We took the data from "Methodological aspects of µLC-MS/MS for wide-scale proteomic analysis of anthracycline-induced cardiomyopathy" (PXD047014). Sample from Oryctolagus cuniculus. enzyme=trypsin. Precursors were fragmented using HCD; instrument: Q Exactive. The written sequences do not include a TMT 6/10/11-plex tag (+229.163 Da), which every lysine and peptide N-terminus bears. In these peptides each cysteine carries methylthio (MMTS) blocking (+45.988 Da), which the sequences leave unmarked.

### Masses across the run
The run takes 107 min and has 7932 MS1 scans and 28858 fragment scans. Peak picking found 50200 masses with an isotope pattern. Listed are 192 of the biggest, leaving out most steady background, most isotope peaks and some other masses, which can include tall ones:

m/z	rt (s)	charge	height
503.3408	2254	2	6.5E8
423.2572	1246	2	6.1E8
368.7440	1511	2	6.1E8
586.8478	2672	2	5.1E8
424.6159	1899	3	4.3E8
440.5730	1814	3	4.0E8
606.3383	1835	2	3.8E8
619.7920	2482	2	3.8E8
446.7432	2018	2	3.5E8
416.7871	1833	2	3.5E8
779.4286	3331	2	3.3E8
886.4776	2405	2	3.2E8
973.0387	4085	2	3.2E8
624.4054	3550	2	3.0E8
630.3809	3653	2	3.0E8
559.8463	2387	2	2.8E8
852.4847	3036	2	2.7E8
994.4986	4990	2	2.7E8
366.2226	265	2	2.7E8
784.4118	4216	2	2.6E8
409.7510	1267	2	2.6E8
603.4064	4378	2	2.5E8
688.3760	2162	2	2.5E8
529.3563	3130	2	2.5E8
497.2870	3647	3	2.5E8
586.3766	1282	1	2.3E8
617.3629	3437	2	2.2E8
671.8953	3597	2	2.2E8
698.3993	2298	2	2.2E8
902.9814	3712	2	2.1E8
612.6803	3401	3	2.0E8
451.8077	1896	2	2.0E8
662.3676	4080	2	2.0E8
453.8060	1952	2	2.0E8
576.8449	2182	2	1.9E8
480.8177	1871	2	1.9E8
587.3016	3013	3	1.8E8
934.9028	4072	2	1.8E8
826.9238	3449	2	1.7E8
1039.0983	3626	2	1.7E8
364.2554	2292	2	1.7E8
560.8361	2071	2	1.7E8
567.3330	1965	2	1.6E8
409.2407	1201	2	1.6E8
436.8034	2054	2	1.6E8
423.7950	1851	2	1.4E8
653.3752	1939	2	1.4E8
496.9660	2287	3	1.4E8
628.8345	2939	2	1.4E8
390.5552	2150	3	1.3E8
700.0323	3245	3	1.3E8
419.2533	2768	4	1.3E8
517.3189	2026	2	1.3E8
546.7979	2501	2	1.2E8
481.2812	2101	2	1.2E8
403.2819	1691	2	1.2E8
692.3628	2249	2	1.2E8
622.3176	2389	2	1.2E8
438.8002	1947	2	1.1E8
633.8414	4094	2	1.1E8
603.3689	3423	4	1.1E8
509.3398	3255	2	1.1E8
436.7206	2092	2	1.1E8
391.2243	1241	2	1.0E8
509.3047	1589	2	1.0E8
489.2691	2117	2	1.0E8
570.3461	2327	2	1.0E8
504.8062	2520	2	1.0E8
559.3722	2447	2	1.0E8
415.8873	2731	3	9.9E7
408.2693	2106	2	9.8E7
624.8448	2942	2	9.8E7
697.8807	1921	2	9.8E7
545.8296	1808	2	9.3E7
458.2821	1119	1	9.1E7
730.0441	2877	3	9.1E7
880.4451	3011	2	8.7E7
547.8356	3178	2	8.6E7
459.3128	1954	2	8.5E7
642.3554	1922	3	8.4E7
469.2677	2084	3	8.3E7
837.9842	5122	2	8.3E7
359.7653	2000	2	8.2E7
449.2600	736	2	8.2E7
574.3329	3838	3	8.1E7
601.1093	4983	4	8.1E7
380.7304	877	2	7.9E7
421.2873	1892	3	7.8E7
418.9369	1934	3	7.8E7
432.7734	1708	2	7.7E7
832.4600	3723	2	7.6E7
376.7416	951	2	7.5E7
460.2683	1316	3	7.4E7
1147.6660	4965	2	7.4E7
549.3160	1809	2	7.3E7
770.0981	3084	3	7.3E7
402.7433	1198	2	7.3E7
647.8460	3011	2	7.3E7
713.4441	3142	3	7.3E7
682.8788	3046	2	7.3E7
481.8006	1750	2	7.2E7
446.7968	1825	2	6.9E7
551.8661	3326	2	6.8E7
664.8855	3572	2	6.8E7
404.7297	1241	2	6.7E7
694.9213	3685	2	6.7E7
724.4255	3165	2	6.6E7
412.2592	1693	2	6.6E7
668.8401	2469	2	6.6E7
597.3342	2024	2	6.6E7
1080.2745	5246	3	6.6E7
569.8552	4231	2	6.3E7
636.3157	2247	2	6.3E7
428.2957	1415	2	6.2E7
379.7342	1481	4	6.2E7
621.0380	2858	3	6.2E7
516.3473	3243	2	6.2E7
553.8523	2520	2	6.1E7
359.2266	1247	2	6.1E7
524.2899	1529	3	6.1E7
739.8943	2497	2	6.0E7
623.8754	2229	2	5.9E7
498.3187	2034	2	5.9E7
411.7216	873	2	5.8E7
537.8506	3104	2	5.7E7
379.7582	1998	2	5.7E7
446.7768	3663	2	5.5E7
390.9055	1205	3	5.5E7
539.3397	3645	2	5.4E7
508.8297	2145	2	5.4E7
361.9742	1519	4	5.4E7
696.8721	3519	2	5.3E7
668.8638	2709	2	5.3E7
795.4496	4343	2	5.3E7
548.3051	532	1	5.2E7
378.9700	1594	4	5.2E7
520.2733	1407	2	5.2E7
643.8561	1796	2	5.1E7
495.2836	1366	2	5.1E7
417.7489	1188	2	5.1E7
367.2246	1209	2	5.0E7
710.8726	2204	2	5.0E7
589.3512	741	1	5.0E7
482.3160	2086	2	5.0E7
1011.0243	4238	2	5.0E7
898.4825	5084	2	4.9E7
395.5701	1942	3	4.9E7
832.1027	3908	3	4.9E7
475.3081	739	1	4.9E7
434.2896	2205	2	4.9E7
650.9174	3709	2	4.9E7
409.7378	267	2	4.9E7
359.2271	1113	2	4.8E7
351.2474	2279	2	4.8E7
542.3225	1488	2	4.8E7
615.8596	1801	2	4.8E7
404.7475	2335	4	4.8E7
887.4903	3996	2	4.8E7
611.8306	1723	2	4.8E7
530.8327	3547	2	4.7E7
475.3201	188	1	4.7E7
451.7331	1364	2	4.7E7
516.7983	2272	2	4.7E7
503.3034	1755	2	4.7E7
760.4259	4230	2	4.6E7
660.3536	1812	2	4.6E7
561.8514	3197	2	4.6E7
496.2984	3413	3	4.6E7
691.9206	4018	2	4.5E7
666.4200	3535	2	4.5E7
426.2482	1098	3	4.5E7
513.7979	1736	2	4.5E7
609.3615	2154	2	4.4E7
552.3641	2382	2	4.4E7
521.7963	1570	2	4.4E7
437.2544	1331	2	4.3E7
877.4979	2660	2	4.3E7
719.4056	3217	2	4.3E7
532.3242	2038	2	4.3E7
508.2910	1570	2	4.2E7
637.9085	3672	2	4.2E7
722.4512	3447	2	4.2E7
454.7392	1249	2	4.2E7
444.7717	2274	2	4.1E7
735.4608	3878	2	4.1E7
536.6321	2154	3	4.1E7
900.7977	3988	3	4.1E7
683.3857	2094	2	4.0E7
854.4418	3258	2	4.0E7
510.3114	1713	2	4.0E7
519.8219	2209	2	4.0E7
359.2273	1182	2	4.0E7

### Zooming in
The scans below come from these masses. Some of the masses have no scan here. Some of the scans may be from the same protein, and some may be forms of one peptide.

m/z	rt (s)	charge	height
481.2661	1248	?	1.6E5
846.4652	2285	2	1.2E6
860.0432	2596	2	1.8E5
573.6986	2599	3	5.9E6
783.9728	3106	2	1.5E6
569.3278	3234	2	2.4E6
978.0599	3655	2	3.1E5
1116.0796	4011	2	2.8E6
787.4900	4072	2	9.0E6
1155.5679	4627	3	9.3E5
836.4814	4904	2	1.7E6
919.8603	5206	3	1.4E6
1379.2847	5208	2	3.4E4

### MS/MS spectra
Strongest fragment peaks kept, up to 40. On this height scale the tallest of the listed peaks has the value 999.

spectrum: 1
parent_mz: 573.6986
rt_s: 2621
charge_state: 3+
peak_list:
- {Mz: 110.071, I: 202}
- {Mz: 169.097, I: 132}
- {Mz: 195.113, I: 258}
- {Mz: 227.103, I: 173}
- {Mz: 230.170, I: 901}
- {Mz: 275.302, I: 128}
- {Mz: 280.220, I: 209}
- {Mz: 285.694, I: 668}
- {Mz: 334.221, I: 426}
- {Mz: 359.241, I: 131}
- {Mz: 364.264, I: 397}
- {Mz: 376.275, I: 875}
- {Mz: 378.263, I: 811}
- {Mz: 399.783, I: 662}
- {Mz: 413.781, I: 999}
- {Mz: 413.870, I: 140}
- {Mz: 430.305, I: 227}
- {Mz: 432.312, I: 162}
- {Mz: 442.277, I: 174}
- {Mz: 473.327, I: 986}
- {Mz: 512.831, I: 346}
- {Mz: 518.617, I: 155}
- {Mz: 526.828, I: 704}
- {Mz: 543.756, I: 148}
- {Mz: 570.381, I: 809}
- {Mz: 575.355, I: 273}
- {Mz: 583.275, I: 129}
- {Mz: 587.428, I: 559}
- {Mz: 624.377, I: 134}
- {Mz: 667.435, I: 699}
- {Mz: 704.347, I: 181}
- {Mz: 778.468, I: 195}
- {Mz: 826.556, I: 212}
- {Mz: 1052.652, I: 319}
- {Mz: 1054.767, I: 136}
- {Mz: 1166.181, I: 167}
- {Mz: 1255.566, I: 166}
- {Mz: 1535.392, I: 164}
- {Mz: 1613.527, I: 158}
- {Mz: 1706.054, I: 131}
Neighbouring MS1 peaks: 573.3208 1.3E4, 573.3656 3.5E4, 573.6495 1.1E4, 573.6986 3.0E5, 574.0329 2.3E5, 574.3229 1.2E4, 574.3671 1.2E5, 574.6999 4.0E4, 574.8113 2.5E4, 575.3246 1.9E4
Putative IDs:
1. KPAAPEPPPK (99%)
Protein: Titin (O97770)
Assigned peaks: {"internal PA": 169.10, "internal PP": 195.11, "internal PE": 227.10, "whole tag": 230.17, "y3++": 285.69, "y4++": 334.22, "y1+": 376.28, "b3++": 378.26, "b4++": 413.78, "y2+": 473.33, "b6++": 526.83, "y3+": 570.38, "b7++": 575.36, "b1+": 587.43, "y4+": 667.44, "y5-H2O+": 778.47, "b4+": 826.56, "b6+": 1052.65}

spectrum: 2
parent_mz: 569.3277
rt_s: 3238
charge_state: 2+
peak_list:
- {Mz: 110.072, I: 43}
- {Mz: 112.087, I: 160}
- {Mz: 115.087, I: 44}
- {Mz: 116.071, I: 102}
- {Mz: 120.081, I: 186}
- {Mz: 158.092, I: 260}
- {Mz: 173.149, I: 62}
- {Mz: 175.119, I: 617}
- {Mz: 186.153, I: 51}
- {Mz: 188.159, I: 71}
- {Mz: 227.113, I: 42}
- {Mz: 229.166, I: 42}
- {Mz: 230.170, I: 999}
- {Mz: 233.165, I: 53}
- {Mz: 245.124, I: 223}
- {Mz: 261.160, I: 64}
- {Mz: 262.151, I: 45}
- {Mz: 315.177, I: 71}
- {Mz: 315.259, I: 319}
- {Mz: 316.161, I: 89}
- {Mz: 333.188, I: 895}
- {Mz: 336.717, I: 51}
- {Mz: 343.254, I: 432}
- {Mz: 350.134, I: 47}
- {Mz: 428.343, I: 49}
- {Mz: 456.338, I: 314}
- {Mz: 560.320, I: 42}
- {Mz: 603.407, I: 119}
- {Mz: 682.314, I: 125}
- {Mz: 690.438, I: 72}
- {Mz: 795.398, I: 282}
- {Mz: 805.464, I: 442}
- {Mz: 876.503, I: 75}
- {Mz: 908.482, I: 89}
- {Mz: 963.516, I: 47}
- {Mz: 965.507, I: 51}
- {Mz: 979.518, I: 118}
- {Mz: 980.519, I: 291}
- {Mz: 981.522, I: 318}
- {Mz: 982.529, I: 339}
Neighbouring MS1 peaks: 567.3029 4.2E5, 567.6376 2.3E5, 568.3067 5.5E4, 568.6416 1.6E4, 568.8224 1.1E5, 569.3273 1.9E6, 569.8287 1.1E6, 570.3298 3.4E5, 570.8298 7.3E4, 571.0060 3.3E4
Putative IDs:
1. IIFSDASR (99%)
Protein: Phosphoglucomutase 5 (PGM5, G1T6S2)
Assigned peaks: {"imm(R-NH3)": 112.09, "imm(F)": 120.08, "y1-NH3+": 158.09, "y1+": 175.12, "whole tag": 230.17, "internal IF-CO": 233.17, "y2-NH3+": 245.12, "internal IF": 261.16, "y2+": 262.15, "y3-H2O+": 315.18, "a1+": 315.26, "y3-NH3+": 316.16, "y3+": 333.19, "b1+": 343.25, "internal FSD": 350.13, "a2+": 428.34, "b2+": 456.34, "prec-H2O++": 560.32, "b3+": 603.41, "y6+": 682.31, "b4+": 690.44, "y7+": 795.40, "b5+": 805.46, "b6+": 876.50}

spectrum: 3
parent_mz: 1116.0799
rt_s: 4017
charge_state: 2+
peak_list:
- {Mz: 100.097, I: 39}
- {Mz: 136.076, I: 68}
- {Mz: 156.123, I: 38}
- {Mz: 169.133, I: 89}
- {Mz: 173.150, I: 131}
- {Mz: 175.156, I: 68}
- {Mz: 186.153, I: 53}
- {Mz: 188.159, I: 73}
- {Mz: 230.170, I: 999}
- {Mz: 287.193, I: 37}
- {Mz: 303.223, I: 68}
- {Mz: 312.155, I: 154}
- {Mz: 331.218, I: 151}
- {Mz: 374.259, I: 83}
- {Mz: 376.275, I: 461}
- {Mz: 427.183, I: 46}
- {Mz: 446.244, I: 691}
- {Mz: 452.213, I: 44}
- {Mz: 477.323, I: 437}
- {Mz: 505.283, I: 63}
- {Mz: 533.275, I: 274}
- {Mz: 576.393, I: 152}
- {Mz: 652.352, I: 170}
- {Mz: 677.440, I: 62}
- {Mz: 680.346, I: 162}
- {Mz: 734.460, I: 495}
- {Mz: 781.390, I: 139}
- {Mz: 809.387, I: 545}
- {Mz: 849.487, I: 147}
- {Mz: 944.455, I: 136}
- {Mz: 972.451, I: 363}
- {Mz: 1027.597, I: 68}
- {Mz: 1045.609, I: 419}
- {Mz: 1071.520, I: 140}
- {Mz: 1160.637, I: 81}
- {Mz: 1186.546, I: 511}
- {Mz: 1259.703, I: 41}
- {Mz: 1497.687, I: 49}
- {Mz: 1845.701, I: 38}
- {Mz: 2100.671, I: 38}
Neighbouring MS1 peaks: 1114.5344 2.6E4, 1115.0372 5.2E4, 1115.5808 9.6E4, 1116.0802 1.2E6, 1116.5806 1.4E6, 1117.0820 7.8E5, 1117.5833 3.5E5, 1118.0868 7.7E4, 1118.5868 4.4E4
Putative IDs:
1. TDSFEYVDPVDGTVTK (99%)
Protein: Phosphoglucomutase 5 (PGM5, G1T6S2)
Assigned peaks: {"imm(Y)": 136.08, "whole tag": 230.17, "a1+": 303.22, "internal VDP": 312.16, "b1+": 331.22, "y1+": 376.28, "internal DPVD": 427.18, "b2+": 446.24, "y2+": 477.32, "a3+": 505.28, "b3+": 533.28, "y3+": 576.39, "a4+": 652.35, "y4+": 677.44, "b4+": 680.35, "y5+": 734.46, "a5+": 781.39, "b5+": 809.39, "y6+": 849.49, "a6+": 944.46, "b6+": 972.45, "y8-H2O+": 1027.60, "y8+": 1045.61, "b7+": 1071.52, "y9+": 1160.64, "b8+": 1186.55, "y10+": 1259.70, "b11+": 1497.69}

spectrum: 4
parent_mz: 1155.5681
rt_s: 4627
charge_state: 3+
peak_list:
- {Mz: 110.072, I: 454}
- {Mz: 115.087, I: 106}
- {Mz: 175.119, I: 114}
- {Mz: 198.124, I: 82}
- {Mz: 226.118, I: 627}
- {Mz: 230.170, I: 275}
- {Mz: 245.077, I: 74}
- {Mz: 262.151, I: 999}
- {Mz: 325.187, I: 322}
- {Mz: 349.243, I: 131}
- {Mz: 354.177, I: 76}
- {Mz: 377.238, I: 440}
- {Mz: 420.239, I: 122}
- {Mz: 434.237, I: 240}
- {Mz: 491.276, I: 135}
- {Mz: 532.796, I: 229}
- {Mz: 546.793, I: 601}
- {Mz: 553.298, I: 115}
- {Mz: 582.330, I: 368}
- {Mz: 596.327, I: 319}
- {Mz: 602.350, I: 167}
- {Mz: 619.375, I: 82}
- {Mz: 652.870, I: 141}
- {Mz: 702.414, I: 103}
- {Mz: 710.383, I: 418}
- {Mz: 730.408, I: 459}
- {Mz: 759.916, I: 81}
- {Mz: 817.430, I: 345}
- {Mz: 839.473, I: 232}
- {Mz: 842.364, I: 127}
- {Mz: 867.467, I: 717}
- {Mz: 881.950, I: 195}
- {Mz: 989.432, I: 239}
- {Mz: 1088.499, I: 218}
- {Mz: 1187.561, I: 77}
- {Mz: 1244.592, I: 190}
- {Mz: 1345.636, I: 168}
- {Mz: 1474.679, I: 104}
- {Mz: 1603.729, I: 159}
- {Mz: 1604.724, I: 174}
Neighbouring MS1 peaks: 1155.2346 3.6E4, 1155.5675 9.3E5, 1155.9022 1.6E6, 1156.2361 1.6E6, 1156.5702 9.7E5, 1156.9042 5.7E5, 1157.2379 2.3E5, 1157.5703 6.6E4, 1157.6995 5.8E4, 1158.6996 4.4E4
Putative IDs:
1. FPQQHPQVIDVDEVEETGVVFSYNTDSR (99%)
Protein: Nidogen 1 (A0A5F9DHG8)
Assigned peaks: {"imm(H)": 110.07, "y1+": 175.12, "internal PQ-CO": 198.12, "internal PQ": 226.12, "whole tag": 230.17, "internal DE": 245.08, "y2+": 262.15, "internal PQV": 325.19, "a1+": 349.24, "internal PQQ": 354.18, "b1+": 377.24, "b5++": 434.24, "b7++": 546.79, "internal PQVID": 553.30, "b8++": 596.33, "b3+": 602.35, "b9++": 652.87, "a4+": 702.41, "b10++": 710.38, "b4+": 730.41, "b11++": 759.92, "b12++": 817.43, "a5+": 839.47, "y7+": 842.36, "b5+": 867.47, "b13++": 881.95, "y8+": 989.43, "y9+": 1088.50, "y10+": 1187.56, "y11+": 1244.59, "y12+": 1345.64, "y13+": 1474.68, "y14+": 1603.73, "y14+ isotope": 1604.72}

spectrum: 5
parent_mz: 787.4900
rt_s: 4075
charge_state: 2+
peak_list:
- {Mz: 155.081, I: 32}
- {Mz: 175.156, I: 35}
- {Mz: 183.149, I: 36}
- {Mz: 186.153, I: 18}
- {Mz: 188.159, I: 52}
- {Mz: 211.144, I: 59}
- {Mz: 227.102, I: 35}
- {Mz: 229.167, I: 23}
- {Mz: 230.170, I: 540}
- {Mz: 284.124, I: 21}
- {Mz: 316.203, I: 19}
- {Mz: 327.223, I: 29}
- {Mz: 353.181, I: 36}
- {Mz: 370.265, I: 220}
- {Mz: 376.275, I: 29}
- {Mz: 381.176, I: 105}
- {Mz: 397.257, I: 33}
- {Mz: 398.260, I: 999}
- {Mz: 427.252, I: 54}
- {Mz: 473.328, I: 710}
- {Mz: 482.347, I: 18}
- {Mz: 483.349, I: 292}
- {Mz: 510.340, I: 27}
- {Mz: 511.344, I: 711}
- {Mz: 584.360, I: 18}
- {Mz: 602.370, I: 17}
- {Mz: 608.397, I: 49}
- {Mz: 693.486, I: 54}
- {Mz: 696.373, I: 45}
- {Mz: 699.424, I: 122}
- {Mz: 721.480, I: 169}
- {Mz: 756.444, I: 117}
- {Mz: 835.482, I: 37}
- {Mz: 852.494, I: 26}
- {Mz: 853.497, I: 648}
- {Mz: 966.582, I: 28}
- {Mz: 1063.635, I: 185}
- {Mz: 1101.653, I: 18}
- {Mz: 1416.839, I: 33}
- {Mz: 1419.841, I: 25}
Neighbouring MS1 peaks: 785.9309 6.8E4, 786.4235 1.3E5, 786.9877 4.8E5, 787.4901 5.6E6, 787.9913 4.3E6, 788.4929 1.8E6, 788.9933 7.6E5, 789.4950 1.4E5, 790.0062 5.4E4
Putative IDs:
1. PAIPLPGPEPK (99%)
Protein: Titin (O97770)
Assigned peaks: {"internal PG": 155.08, "internal IP-CO": 183.15, "internal IP": 211.14, "internal PE": 227.10, "whole tag": 230.17, "internal GPE": 284.12, "b1+": 327.22, "a2+": 370.27, "y1+": 376.28, "internal PGPE": 381.18, "b2+": 398.26, "y6++": 427.25, "y2+": 473.33, "a3+": 483.35, "b3+": 511.34, "y3-H2O+": 584.36, "y3+": 602.37, "b4+": 608.40, "a5+": 693.49, "y4+": 699.42, "b5+": 721.48, "y5+": 756.44, "y6-H2O+": 835.48, "y6+": 853.50, "y7+": 966.58, "y8+": 1063.64, "b9+": 1101.65}

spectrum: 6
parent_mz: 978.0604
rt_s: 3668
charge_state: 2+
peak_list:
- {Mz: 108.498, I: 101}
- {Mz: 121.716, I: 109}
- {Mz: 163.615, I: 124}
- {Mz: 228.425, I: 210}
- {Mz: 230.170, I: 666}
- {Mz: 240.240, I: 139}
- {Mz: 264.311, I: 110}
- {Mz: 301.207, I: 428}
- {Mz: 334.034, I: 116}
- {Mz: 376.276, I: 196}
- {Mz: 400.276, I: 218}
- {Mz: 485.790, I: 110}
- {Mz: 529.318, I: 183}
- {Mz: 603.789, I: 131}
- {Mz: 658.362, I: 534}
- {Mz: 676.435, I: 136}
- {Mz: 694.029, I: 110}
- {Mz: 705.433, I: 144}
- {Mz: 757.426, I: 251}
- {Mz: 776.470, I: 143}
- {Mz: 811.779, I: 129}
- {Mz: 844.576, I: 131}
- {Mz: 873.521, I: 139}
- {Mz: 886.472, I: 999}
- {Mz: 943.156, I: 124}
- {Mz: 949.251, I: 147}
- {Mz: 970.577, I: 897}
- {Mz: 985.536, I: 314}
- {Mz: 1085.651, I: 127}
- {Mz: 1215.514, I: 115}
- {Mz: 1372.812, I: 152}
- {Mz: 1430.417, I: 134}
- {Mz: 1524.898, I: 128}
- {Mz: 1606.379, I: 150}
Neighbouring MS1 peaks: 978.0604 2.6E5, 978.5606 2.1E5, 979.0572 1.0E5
Putative IDs:
1. AVEEVEVPPATVEK (99%)
Protein: Titin (O97770)
Assigned peaks: {"whole tag": 230.17, "b1+": 301.21, "y1+": 376.28, "b2+": 400.28, "y7++": 485.79, "b3+": 529.32, "b4+": 658.36, "y4+": 705.43, "b5+": 757.43, "y5+": 776.47, "y6+": 873.52, "b6+": 886.47, "y7+": 970.58, "b7+": 985.54}

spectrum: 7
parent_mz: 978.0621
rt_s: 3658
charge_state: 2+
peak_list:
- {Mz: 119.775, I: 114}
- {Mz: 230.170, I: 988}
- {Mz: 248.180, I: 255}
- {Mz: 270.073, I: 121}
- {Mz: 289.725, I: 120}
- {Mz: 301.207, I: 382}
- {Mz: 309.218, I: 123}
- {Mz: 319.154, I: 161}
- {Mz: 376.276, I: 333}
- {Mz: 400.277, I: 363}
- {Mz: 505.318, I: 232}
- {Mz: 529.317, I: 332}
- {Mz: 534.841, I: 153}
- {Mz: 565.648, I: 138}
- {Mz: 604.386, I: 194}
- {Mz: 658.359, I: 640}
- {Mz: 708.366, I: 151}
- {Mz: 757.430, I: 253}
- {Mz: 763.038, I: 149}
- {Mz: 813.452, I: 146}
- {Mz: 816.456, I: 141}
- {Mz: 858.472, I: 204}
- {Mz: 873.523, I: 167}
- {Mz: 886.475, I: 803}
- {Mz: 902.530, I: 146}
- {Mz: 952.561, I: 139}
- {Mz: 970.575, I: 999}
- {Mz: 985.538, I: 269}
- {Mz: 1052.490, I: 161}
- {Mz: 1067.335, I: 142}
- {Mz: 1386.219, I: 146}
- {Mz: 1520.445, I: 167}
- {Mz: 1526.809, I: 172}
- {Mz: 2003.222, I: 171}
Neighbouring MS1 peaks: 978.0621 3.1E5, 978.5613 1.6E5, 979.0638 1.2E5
The same precursor as scan 6 and at about the same time. Shared peaks include that scan's b3+, b4+, b5+, b6+, b7+, y1+, y6+ and y7+.
Putative IDs:
1. AVEEVEVPPATVEK (99%)
Protein: Titin (O97770)
Assigned peaks: {"whole tag": 230.17, "b1+": 301.21, "y1+": 376.28, "b2+": 400.28, "y2+": 505.32, "b3+": 529.32, "y3+": 604.39, "b4+": 658.36, "b5+": 757.43, "a6+": 858.47, "y6+": 873.52, "b6+": 886.48, "y7-H2O+": 952.56, "y7+": 970.58, "b7+": 985.54}

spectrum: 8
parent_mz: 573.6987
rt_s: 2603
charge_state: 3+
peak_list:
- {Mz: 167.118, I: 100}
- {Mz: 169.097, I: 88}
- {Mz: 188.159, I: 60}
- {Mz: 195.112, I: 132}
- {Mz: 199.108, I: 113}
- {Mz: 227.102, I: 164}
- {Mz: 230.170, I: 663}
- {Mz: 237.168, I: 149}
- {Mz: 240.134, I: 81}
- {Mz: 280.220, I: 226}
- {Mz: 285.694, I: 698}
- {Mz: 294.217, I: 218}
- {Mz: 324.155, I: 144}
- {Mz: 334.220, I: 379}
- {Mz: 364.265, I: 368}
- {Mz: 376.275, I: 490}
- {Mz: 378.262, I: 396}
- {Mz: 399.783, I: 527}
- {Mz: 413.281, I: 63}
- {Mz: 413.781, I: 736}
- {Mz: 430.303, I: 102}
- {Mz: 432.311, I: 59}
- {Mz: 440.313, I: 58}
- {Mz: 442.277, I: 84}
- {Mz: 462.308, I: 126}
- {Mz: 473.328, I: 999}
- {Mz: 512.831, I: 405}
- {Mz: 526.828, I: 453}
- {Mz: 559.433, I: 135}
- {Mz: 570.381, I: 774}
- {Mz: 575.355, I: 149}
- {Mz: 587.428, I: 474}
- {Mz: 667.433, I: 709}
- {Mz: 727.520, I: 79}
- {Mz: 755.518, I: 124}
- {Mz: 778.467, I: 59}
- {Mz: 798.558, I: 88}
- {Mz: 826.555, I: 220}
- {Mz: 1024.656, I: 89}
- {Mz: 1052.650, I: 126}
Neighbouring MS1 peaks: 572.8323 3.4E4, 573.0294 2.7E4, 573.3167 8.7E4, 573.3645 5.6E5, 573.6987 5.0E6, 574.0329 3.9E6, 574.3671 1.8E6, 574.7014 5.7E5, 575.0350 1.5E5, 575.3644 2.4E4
Same precursor as scan 1 and at about the same time. Shared peaks include scan 1's b6++, b7++, y1+, y2+, y3+, y3++, y4+ and y4++.
Putative IDs:
1. KPAAPEPPPK (99%)
Protein: Titin (O97770)
Assigned peaks: {"internal PP-CO": 167.12, "internal PA": 169.10, "internal PP": 195.11, "internal PE-CO": 199.11, "internal PE": 227.10, "whole tag": 230.17, "y2++": 237.17, "internal PAA": 240.13, "y3++": 285.69, "b1++": 294.22, "internal PEP": 324.16, "y4++": 334.22, "y1+": 376.28, "b3++": 378.26, "b4++": 413.78, "b5++": 462.31, "y2+": 473.33, "b6++": 526.83, "a1+": 559.43, "y3+": 570.38, "b7++": 575.36, "b1+": 587.43, "y4+": 667.43, "a3+": 727.52, "b3+": 755.52, "y5-H2O+": 778.47, "a4+": 798.56, "b4+": 826.56, "a6+": 1024.66, "b6+": 1052.65}

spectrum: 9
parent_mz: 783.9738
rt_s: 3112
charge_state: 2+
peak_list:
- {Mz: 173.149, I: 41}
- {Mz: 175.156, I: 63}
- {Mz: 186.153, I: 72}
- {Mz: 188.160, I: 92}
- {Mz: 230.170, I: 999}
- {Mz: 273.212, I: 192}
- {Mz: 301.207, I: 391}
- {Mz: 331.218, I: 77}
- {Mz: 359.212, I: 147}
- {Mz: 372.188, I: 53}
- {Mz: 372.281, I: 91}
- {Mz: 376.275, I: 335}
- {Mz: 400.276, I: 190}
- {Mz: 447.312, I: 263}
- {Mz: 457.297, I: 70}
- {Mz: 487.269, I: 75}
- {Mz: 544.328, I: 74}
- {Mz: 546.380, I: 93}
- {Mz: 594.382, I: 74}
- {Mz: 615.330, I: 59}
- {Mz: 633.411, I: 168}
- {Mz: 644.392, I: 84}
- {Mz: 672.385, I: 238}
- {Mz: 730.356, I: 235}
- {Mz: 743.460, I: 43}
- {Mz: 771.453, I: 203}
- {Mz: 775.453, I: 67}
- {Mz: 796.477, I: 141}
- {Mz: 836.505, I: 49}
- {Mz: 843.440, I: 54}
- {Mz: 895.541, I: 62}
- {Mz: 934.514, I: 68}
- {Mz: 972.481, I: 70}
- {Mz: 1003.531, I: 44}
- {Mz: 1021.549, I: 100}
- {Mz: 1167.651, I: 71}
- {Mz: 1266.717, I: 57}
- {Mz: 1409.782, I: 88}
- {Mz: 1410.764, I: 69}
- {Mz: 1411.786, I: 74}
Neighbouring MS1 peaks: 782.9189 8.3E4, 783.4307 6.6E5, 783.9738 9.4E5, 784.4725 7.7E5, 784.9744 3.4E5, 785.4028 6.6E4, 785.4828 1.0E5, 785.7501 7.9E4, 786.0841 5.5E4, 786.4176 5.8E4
Putative IDs:
1. AVGSQVYSVAK (90%)
Protein: Phosphoglucomutase 5 (PGM5, G1T6S2)
Assigned peaks: {"whole tag": 230.17, "a1+": 273.21, "b1+": 301.21, "internal VGSQ": 372.19, "a2+": 372.28, "y1+": 376.28, "b2+": 400.28, "y2+": 447.31, "b3+": 457.30, "b4+": 544.33, "y3+": 546.38, "y4+": 633.41, "a5+": 644.39, "b5+": 672.39, "a6+": 743.46, "b6+": 771.45, "prec-NH3++": 775.45, "y5+": 796.48, "y6+": 895.54, "b7+": 934.51, "b8-H2O+": 1003.53, "b8+": 1021.55, "y9+": 1167.65, "y10+": 1266.72}

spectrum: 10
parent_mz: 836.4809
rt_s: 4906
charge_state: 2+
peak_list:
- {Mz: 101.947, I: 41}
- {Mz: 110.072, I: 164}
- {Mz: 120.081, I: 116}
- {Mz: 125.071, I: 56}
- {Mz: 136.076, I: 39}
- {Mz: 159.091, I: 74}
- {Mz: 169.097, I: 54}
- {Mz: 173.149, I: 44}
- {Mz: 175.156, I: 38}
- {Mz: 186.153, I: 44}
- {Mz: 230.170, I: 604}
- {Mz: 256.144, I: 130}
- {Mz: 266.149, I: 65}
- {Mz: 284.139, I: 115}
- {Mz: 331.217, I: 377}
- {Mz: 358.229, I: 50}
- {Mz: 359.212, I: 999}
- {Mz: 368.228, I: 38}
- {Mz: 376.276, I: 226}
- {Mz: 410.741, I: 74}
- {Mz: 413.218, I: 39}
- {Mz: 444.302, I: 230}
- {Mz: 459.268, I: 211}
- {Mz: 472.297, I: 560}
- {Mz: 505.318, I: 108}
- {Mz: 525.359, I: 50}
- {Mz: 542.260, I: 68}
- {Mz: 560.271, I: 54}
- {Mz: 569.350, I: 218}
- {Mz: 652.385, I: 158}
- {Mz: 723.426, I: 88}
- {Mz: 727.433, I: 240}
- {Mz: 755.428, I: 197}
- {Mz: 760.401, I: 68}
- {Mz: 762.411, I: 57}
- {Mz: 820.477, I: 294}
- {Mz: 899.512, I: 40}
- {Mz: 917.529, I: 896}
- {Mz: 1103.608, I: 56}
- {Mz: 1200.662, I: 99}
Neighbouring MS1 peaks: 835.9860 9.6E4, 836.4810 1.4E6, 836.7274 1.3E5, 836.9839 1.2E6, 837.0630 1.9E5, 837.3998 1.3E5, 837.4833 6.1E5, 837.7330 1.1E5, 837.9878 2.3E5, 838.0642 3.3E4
Putative IDs:
1. ELPWPPAFEK (99%)
Protein: Dipeptidyl peptidase 3 (DPP3, G1T090)
Assigned peaks: {"imm(F)": 120.08, "imm(W)": 159.09, "internal PA": 169.10, "whole tag": 230.17, "internal PW-CO": 256.14, "internal PPA": 266.15, "internal PW": 284.14, "a1+": 331.22, "b1+": 359.21, "y1+": 376.28, "y5++": 410.74, "internal PPAF": 413.22, "a2+": 444.30, "y6++": 459.27, "b2+": 472.30, "y2+": 505.32, "internal PPAFE": 542.26, "b3+": 569.35, "y3+": 652.39, "y4+": 723.43, "a4+": 727.43, "b4+": 755.43, "y5+": 820.48, "y6-H2O+": 899.51, "y6+": 917.53, "y7+": 1103.61, "y8+": 1200.66}

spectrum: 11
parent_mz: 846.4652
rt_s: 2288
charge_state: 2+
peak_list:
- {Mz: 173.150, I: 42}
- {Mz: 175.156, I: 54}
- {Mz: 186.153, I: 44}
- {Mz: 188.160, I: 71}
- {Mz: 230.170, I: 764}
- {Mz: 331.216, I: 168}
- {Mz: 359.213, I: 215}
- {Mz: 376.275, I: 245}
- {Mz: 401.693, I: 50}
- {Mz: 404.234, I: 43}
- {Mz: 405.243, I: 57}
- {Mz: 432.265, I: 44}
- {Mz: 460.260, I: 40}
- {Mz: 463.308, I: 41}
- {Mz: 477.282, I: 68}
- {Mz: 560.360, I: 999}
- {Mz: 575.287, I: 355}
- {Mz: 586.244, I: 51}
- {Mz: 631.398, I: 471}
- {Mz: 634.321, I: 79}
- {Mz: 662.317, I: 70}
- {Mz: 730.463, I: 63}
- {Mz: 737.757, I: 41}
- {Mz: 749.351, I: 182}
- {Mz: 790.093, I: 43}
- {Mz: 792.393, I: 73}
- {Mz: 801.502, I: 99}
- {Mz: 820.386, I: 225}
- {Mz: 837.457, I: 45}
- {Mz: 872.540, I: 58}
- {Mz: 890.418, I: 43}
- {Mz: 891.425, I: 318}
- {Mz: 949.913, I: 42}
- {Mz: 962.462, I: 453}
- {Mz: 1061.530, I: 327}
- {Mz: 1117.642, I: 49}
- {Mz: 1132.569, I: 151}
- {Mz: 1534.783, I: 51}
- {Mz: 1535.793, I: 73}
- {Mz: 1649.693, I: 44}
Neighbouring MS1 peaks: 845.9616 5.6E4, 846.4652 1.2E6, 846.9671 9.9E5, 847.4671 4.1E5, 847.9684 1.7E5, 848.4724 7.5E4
Putative IDs:
1. ETDSSAAAVAPSK (99%)
Protein: Ubiquitin carboxyl-terminal hydrolase 14 (USP14, P40826)
Assigned peaks: {"whole tag": 230.17, "a1+": 331.22, "b1+": 359.21, "y1+": 376.28, "a2+": 432.27, "b2+": 460.26, "y2+": 463.31, "y3+": 560.36, "b3+": 575.29, "y4+": 631.40, "a4+": 634.32, "b4+": 662.32, "y5+": 730.46, "b5+": 749.35, "a6+": 792.39, "y6+": 801.50, "b6+": 820.39, "prec-H2O++": 837.46, "y7+": 872.54, "b7+": 891.43, "b8+": 962.46, "b9+": 1061.53, "y10+": 1117.64, "b10+": 1132.57}

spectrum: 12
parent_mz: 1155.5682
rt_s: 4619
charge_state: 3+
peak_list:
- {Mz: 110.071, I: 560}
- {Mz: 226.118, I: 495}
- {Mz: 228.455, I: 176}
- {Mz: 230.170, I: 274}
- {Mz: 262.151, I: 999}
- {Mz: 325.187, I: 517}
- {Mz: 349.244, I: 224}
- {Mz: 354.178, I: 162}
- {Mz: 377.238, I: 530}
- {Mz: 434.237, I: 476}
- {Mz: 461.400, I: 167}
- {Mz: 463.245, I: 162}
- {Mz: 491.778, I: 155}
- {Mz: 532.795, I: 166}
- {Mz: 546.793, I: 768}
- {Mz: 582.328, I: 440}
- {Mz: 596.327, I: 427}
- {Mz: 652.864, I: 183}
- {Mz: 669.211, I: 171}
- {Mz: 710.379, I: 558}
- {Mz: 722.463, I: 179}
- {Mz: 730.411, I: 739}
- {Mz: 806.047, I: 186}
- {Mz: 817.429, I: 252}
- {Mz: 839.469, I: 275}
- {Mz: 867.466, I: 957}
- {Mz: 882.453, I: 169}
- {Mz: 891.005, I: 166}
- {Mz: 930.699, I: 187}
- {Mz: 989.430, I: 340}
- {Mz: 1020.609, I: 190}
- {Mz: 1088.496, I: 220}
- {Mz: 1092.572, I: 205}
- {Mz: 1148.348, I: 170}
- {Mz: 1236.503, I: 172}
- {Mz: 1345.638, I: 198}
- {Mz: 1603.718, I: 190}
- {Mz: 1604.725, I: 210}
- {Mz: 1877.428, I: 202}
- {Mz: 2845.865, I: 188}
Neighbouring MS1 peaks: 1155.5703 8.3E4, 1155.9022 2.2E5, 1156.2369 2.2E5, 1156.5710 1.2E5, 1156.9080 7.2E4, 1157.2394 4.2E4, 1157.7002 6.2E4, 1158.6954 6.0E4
The same precursor as scan 4 and at about the same time. Shared peaks include scan 4's b9++, b10++, b12++, y2+, y8+, y9+, y12+ and y14+.
Putative IDs:
1. FPQQHPQVIDVDEVEETGVVFSYNTDSR (90%)
Protein: Nidogen 1 (A0A5F9DHG8)
Assigned peaks: {"imm(H)": 110.07, "internal PQ": 226.12, "whole tag": 230.17, "y2+": 262.15, "internal PQV": 325.19, "a1+": 349.24, "internal PQQ": 354.18, "b1+": 377.24, "b5++": 434.24, "b7++": 546.79, "b8++": 596.33, "b9++": 652.86, "b10++": 710.38, "b4+": 730.41, "b12++": 817.43, "a5+": 839.47, "b5+": 867.47, "y8+": 989.43, "y9+": 1088.50, "b7+": 1092.57, "y12+": 1345.64, "y14+": 1603.72, "y14+ isotope": 1604.73}

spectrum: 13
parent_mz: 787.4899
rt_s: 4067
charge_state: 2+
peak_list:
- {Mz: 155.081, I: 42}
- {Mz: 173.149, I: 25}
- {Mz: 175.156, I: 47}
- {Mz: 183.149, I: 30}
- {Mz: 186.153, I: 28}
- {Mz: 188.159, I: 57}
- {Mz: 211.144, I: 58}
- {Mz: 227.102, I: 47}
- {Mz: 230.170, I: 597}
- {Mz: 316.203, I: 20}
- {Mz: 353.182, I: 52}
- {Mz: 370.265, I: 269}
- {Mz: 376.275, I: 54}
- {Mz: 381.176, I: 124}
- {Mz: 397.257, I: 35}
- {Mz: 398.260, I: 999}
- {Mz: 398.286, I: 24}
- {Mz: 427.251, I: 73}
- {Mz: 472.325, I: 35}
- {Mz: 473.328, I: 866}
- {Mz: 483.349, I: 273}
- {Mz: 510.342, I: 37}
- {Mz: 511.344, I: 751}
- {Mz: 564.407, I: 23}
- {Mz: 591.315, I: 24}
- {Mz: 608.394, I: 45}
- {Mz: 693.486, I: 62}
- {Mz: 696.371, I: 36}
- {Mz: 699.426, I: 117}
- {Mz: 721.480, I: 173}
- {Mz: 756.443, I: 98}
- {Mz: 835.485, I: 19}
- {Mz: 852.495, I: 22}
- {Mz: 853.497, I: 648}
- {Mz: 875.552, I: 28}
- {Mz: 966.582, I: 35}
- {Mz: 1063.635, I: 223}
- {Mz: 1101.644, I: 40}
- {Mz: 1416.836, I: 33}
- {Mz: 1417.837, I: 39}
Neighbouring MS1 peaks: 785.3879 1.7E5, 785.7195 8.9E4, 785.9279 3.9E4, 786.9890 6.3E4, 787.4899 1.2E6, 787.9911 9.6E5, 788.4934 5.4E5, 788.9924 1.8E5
The same precursor as scan 5 and at about the same time. The peaks in common include that scan's y1+, y2+, y4+, y5+, y6+, y6++, y7+ and y8+.
Putative IDs:
1. PAIPLPGPEPK (99%)
Protein: Titin (O97770)
Assigned peaks: {"internal PG": 155.08, "internal IP-CO": 183.15, "internal IP": 211.14, "internal PE": 227.10, "whole tag": 230.17, "a2+": 370.27, "y1+": 376.28, "internal PGPE": 381.18, "b2+": 398.26, "y6++": 427.25, "y2+": 473.33, "a3+": 483.35, "b3+": 511.34, "internal PLPGPE": 591.32, "b4+": 608.39, "a5+": 693.49, "y4+": 699.43, "b5+": 721.48, "y5+": 756.44, "y6-H2O+": 835.49, "y6+": 853.50, "b7+": 875.55, "y7+": 966.58, "y8+": 1063.64, "b9+": 1101.64}

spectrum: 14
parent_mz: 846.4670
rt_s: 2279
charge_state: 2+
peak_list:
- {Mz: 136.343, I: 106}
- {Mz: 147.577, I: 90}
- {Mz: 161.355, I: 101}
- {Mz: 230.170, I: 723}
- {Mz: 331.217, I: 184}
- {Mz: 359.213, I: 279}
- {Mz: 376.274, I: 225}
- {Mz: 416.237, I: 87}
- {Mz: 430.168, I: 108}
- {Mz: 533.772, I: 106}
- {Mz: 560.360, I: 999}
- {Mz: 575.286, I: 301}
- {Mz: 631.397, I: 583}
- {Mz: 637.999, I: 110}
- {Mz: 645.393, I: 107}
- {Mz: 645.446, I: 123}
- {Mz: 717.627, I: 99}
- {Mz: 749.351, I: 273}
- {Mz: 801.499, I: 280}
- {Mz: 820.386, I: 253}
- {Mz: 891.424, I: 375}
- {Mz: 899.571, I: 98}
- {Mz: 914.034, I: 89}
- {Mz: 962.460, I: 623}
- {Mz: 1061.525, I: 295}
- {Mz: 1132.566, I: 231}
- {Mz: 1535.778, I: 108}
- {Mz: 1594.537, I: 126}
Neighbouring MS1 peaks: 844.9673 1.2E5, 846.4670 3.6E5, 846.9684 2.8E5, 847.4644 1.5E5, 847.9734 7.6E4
The same precursor as scan 11 and at about the same time. Shared peaks include that scan's b7+, b8+, b9+, b10+, y1+, y3+, y4+ and y6+.
Putative IDs:
1. ETDSSAAAVAPSK (99%)
Protein: Ubiquitin carboxyl-terminal hydrolase 14 (USP14, P40826)
Assigned peaks: {"whole tag": 230.17, "a1+": 331.22, "b1+": 359.21, "y1+": 376.27, "y3+": 560.36, "b3+": 575.29, "y4+": 631.40, "b5+": 749.35, "y6+": 801.50, "b6+": 820.39, "b7+": 891.42, "b8+": 962.46, "b9+": 1061.53, "b10+": 1132.57}

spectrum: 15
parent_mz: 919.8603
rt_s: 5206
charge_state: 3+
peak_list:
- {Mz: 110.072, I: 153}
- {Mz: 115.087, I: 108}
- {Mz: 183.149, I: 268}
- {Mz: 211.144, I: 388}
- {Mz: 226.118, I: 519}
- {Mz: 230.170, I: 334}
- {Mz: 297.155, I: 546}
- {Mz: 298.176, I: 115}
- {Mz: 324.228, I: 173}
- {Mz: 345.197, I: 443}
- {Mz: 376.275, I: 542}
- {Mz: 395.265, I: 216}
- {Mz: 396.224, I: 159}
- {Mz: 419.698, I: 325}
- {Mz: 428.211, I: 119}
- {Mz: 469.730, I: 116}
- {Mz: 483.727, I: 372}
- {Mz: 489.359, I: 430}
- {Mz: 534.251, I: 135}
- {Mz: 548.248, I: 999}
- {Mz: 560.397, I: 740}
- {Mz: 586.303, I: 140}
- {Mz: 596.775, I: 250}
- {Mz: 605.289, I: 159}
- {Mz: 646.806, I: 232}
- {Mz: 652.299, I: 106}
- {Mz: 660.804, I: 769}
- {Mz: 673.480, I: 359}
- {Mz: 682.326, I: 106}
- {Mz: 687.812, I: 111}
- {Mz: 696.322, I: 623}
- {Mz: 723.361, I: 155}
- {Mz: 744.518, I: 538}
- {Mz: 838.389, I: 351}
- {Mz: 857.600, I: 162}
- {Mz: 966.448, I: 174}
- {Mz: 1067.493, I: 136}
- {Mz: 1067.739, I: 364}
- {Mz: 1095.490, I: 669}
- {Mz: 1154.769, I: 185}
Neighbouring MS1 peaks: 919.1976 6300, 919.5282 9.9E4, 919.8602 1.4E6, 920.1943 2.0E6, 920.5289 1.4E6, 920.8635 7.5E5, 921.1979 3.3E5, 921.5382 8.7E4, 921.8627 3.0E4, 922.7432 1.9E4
Putative IDs:
1. DPSGHDQEPQAVLSPLIAIALK (99%)
Protein: Phosphoglucomutase 5 (PGM5, G1T6S2)
Assigned peaks: {"imm(H)": 110.07, "internal PL-CO": 183.15, "internal PL": 211.14, "internal PQ": 226.12, "whole tag": 230.17, "internal PQA": 297.16, "internal LSP": 298.18, "internal PLI": 324.23, "b1+": 345.20, "y1+": 376.28, "internal PLIA": 395.27, "internal PQAV": 396.22, "b6++": 419.70, "b7++": 483.73, "y2+": 489.36, "b8++": 548.25, "y3+": 560.40, "b4+": 586.30, "b9++": 596.78, "b10++": 660.80, "y4+": 673.48, "b11-NH3++": 687.81, "b11++": 696.32, "b5+": 723.36, "y5+": 744.52, "b6+": 838.39, "y6+": 857.60, "b7+": 966.45, "a8+": 1067.49, "y8+": 1067.74, "b8+": 1095.49, "y9+": 1154.77}

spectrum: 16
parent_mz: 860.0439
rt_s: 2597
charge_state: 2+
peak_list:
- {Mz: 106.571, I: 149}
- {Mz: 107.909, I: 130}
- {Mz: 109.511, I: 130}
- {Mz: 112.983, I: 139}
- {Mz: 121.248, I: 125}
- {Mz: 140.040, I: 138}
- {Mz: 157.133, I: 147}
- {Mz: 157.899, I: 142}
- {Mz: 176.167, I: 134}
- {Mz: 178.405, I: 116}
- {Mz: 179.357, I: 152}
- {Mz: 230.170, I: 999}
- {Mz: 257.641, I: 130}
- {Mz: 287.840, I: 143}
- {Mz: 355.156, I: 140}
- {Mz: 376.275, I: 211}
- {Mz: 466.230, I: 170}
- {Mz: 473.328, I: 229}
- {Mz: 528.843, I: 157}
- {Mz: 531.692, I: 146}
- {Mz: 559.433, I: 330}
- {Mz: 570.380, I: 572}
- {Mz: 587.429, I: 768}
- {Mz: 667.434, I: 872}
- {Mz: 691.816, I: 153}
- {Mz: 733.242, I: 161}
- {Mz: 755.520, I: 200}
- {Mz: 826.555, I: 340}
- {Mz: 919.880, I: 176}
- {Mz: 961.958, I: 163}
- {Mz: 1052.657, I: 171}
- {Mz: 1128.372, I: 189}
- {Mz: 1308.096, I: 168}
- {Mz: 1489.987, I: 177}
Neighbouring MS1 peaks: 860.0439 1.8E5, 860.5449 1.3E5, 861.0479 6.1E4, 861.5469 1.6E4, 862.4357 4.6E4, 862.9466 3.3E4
The same neutral mass as scan 1, in a different charge state and at about the same time. The peaks in common include scan 1's b1+, b4+, b6+, y1+, y2+, y3+ and y4+.
Putative IDs:
1. KPAAPEPPPK (99%)
Protein: Titin (O97770)
Assigned peaks: {"whole tag": 230.17, "y1+": 376.28, "internal PAAPE": 466.23, "y2+": 473.33, "a1+": 559.43, "y3+": 570.38, "b1+": 587.43, "y4+": 667.43, "b3+": 755.52, "b4+": 826.56, "b6+": 1052.66}

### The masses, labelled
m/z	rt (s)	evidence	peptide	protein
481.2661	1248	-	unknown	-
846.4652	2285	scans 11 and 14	ETDSSAAAVAPSK	USP14
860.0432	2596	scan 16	KPAAPEPPPK	Titin (O97770)
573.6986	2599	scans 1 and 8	KPAAPEPPPK	Titin (O97770)
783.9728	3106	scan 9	AVGSQVYSVAK	PGM5
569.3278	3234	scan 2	IIFSDASR	PGM5
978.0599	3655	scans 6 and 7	AVEEVEVPPATVEK	Titin (O97770)
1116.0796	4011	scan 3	TDSFEYVDPVDGTVTK	PGM5
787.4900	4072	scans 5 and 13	PAIPLPGPEPK	Titin (O97770)
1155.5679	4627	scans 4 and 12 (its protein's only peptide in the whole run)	FPQQHPQVIDVDEVEETGVVFSYNTDSR	Nidogen 1 (A0A5F9DHG8) (rests on one peptide)
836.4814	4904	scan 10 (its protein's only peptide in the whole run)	ELPWPPAFEK	DPP3 (rests on one peptide)
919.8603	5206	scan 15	DPSGHDQEPQAVLSPLIAIALK	PGM5
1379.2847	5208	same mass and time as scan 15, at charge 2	DPSGHDQEPQAVLSPLIAIALK	PGM5

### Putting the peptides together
- Scans 1, 5, 6, 7, 8, 13 and 16: 3 peptides of Titin (O97770). These scans cover residues 62-85 and 101-111 of its 227 residues.
- Scans 2, 3, 9 and 15: 4 peptides of Phosphoglucomutase 5 (PGM5, G1T6S2). These scans cover residues 465-491, 497-504 and 529-550 of its 567 residues.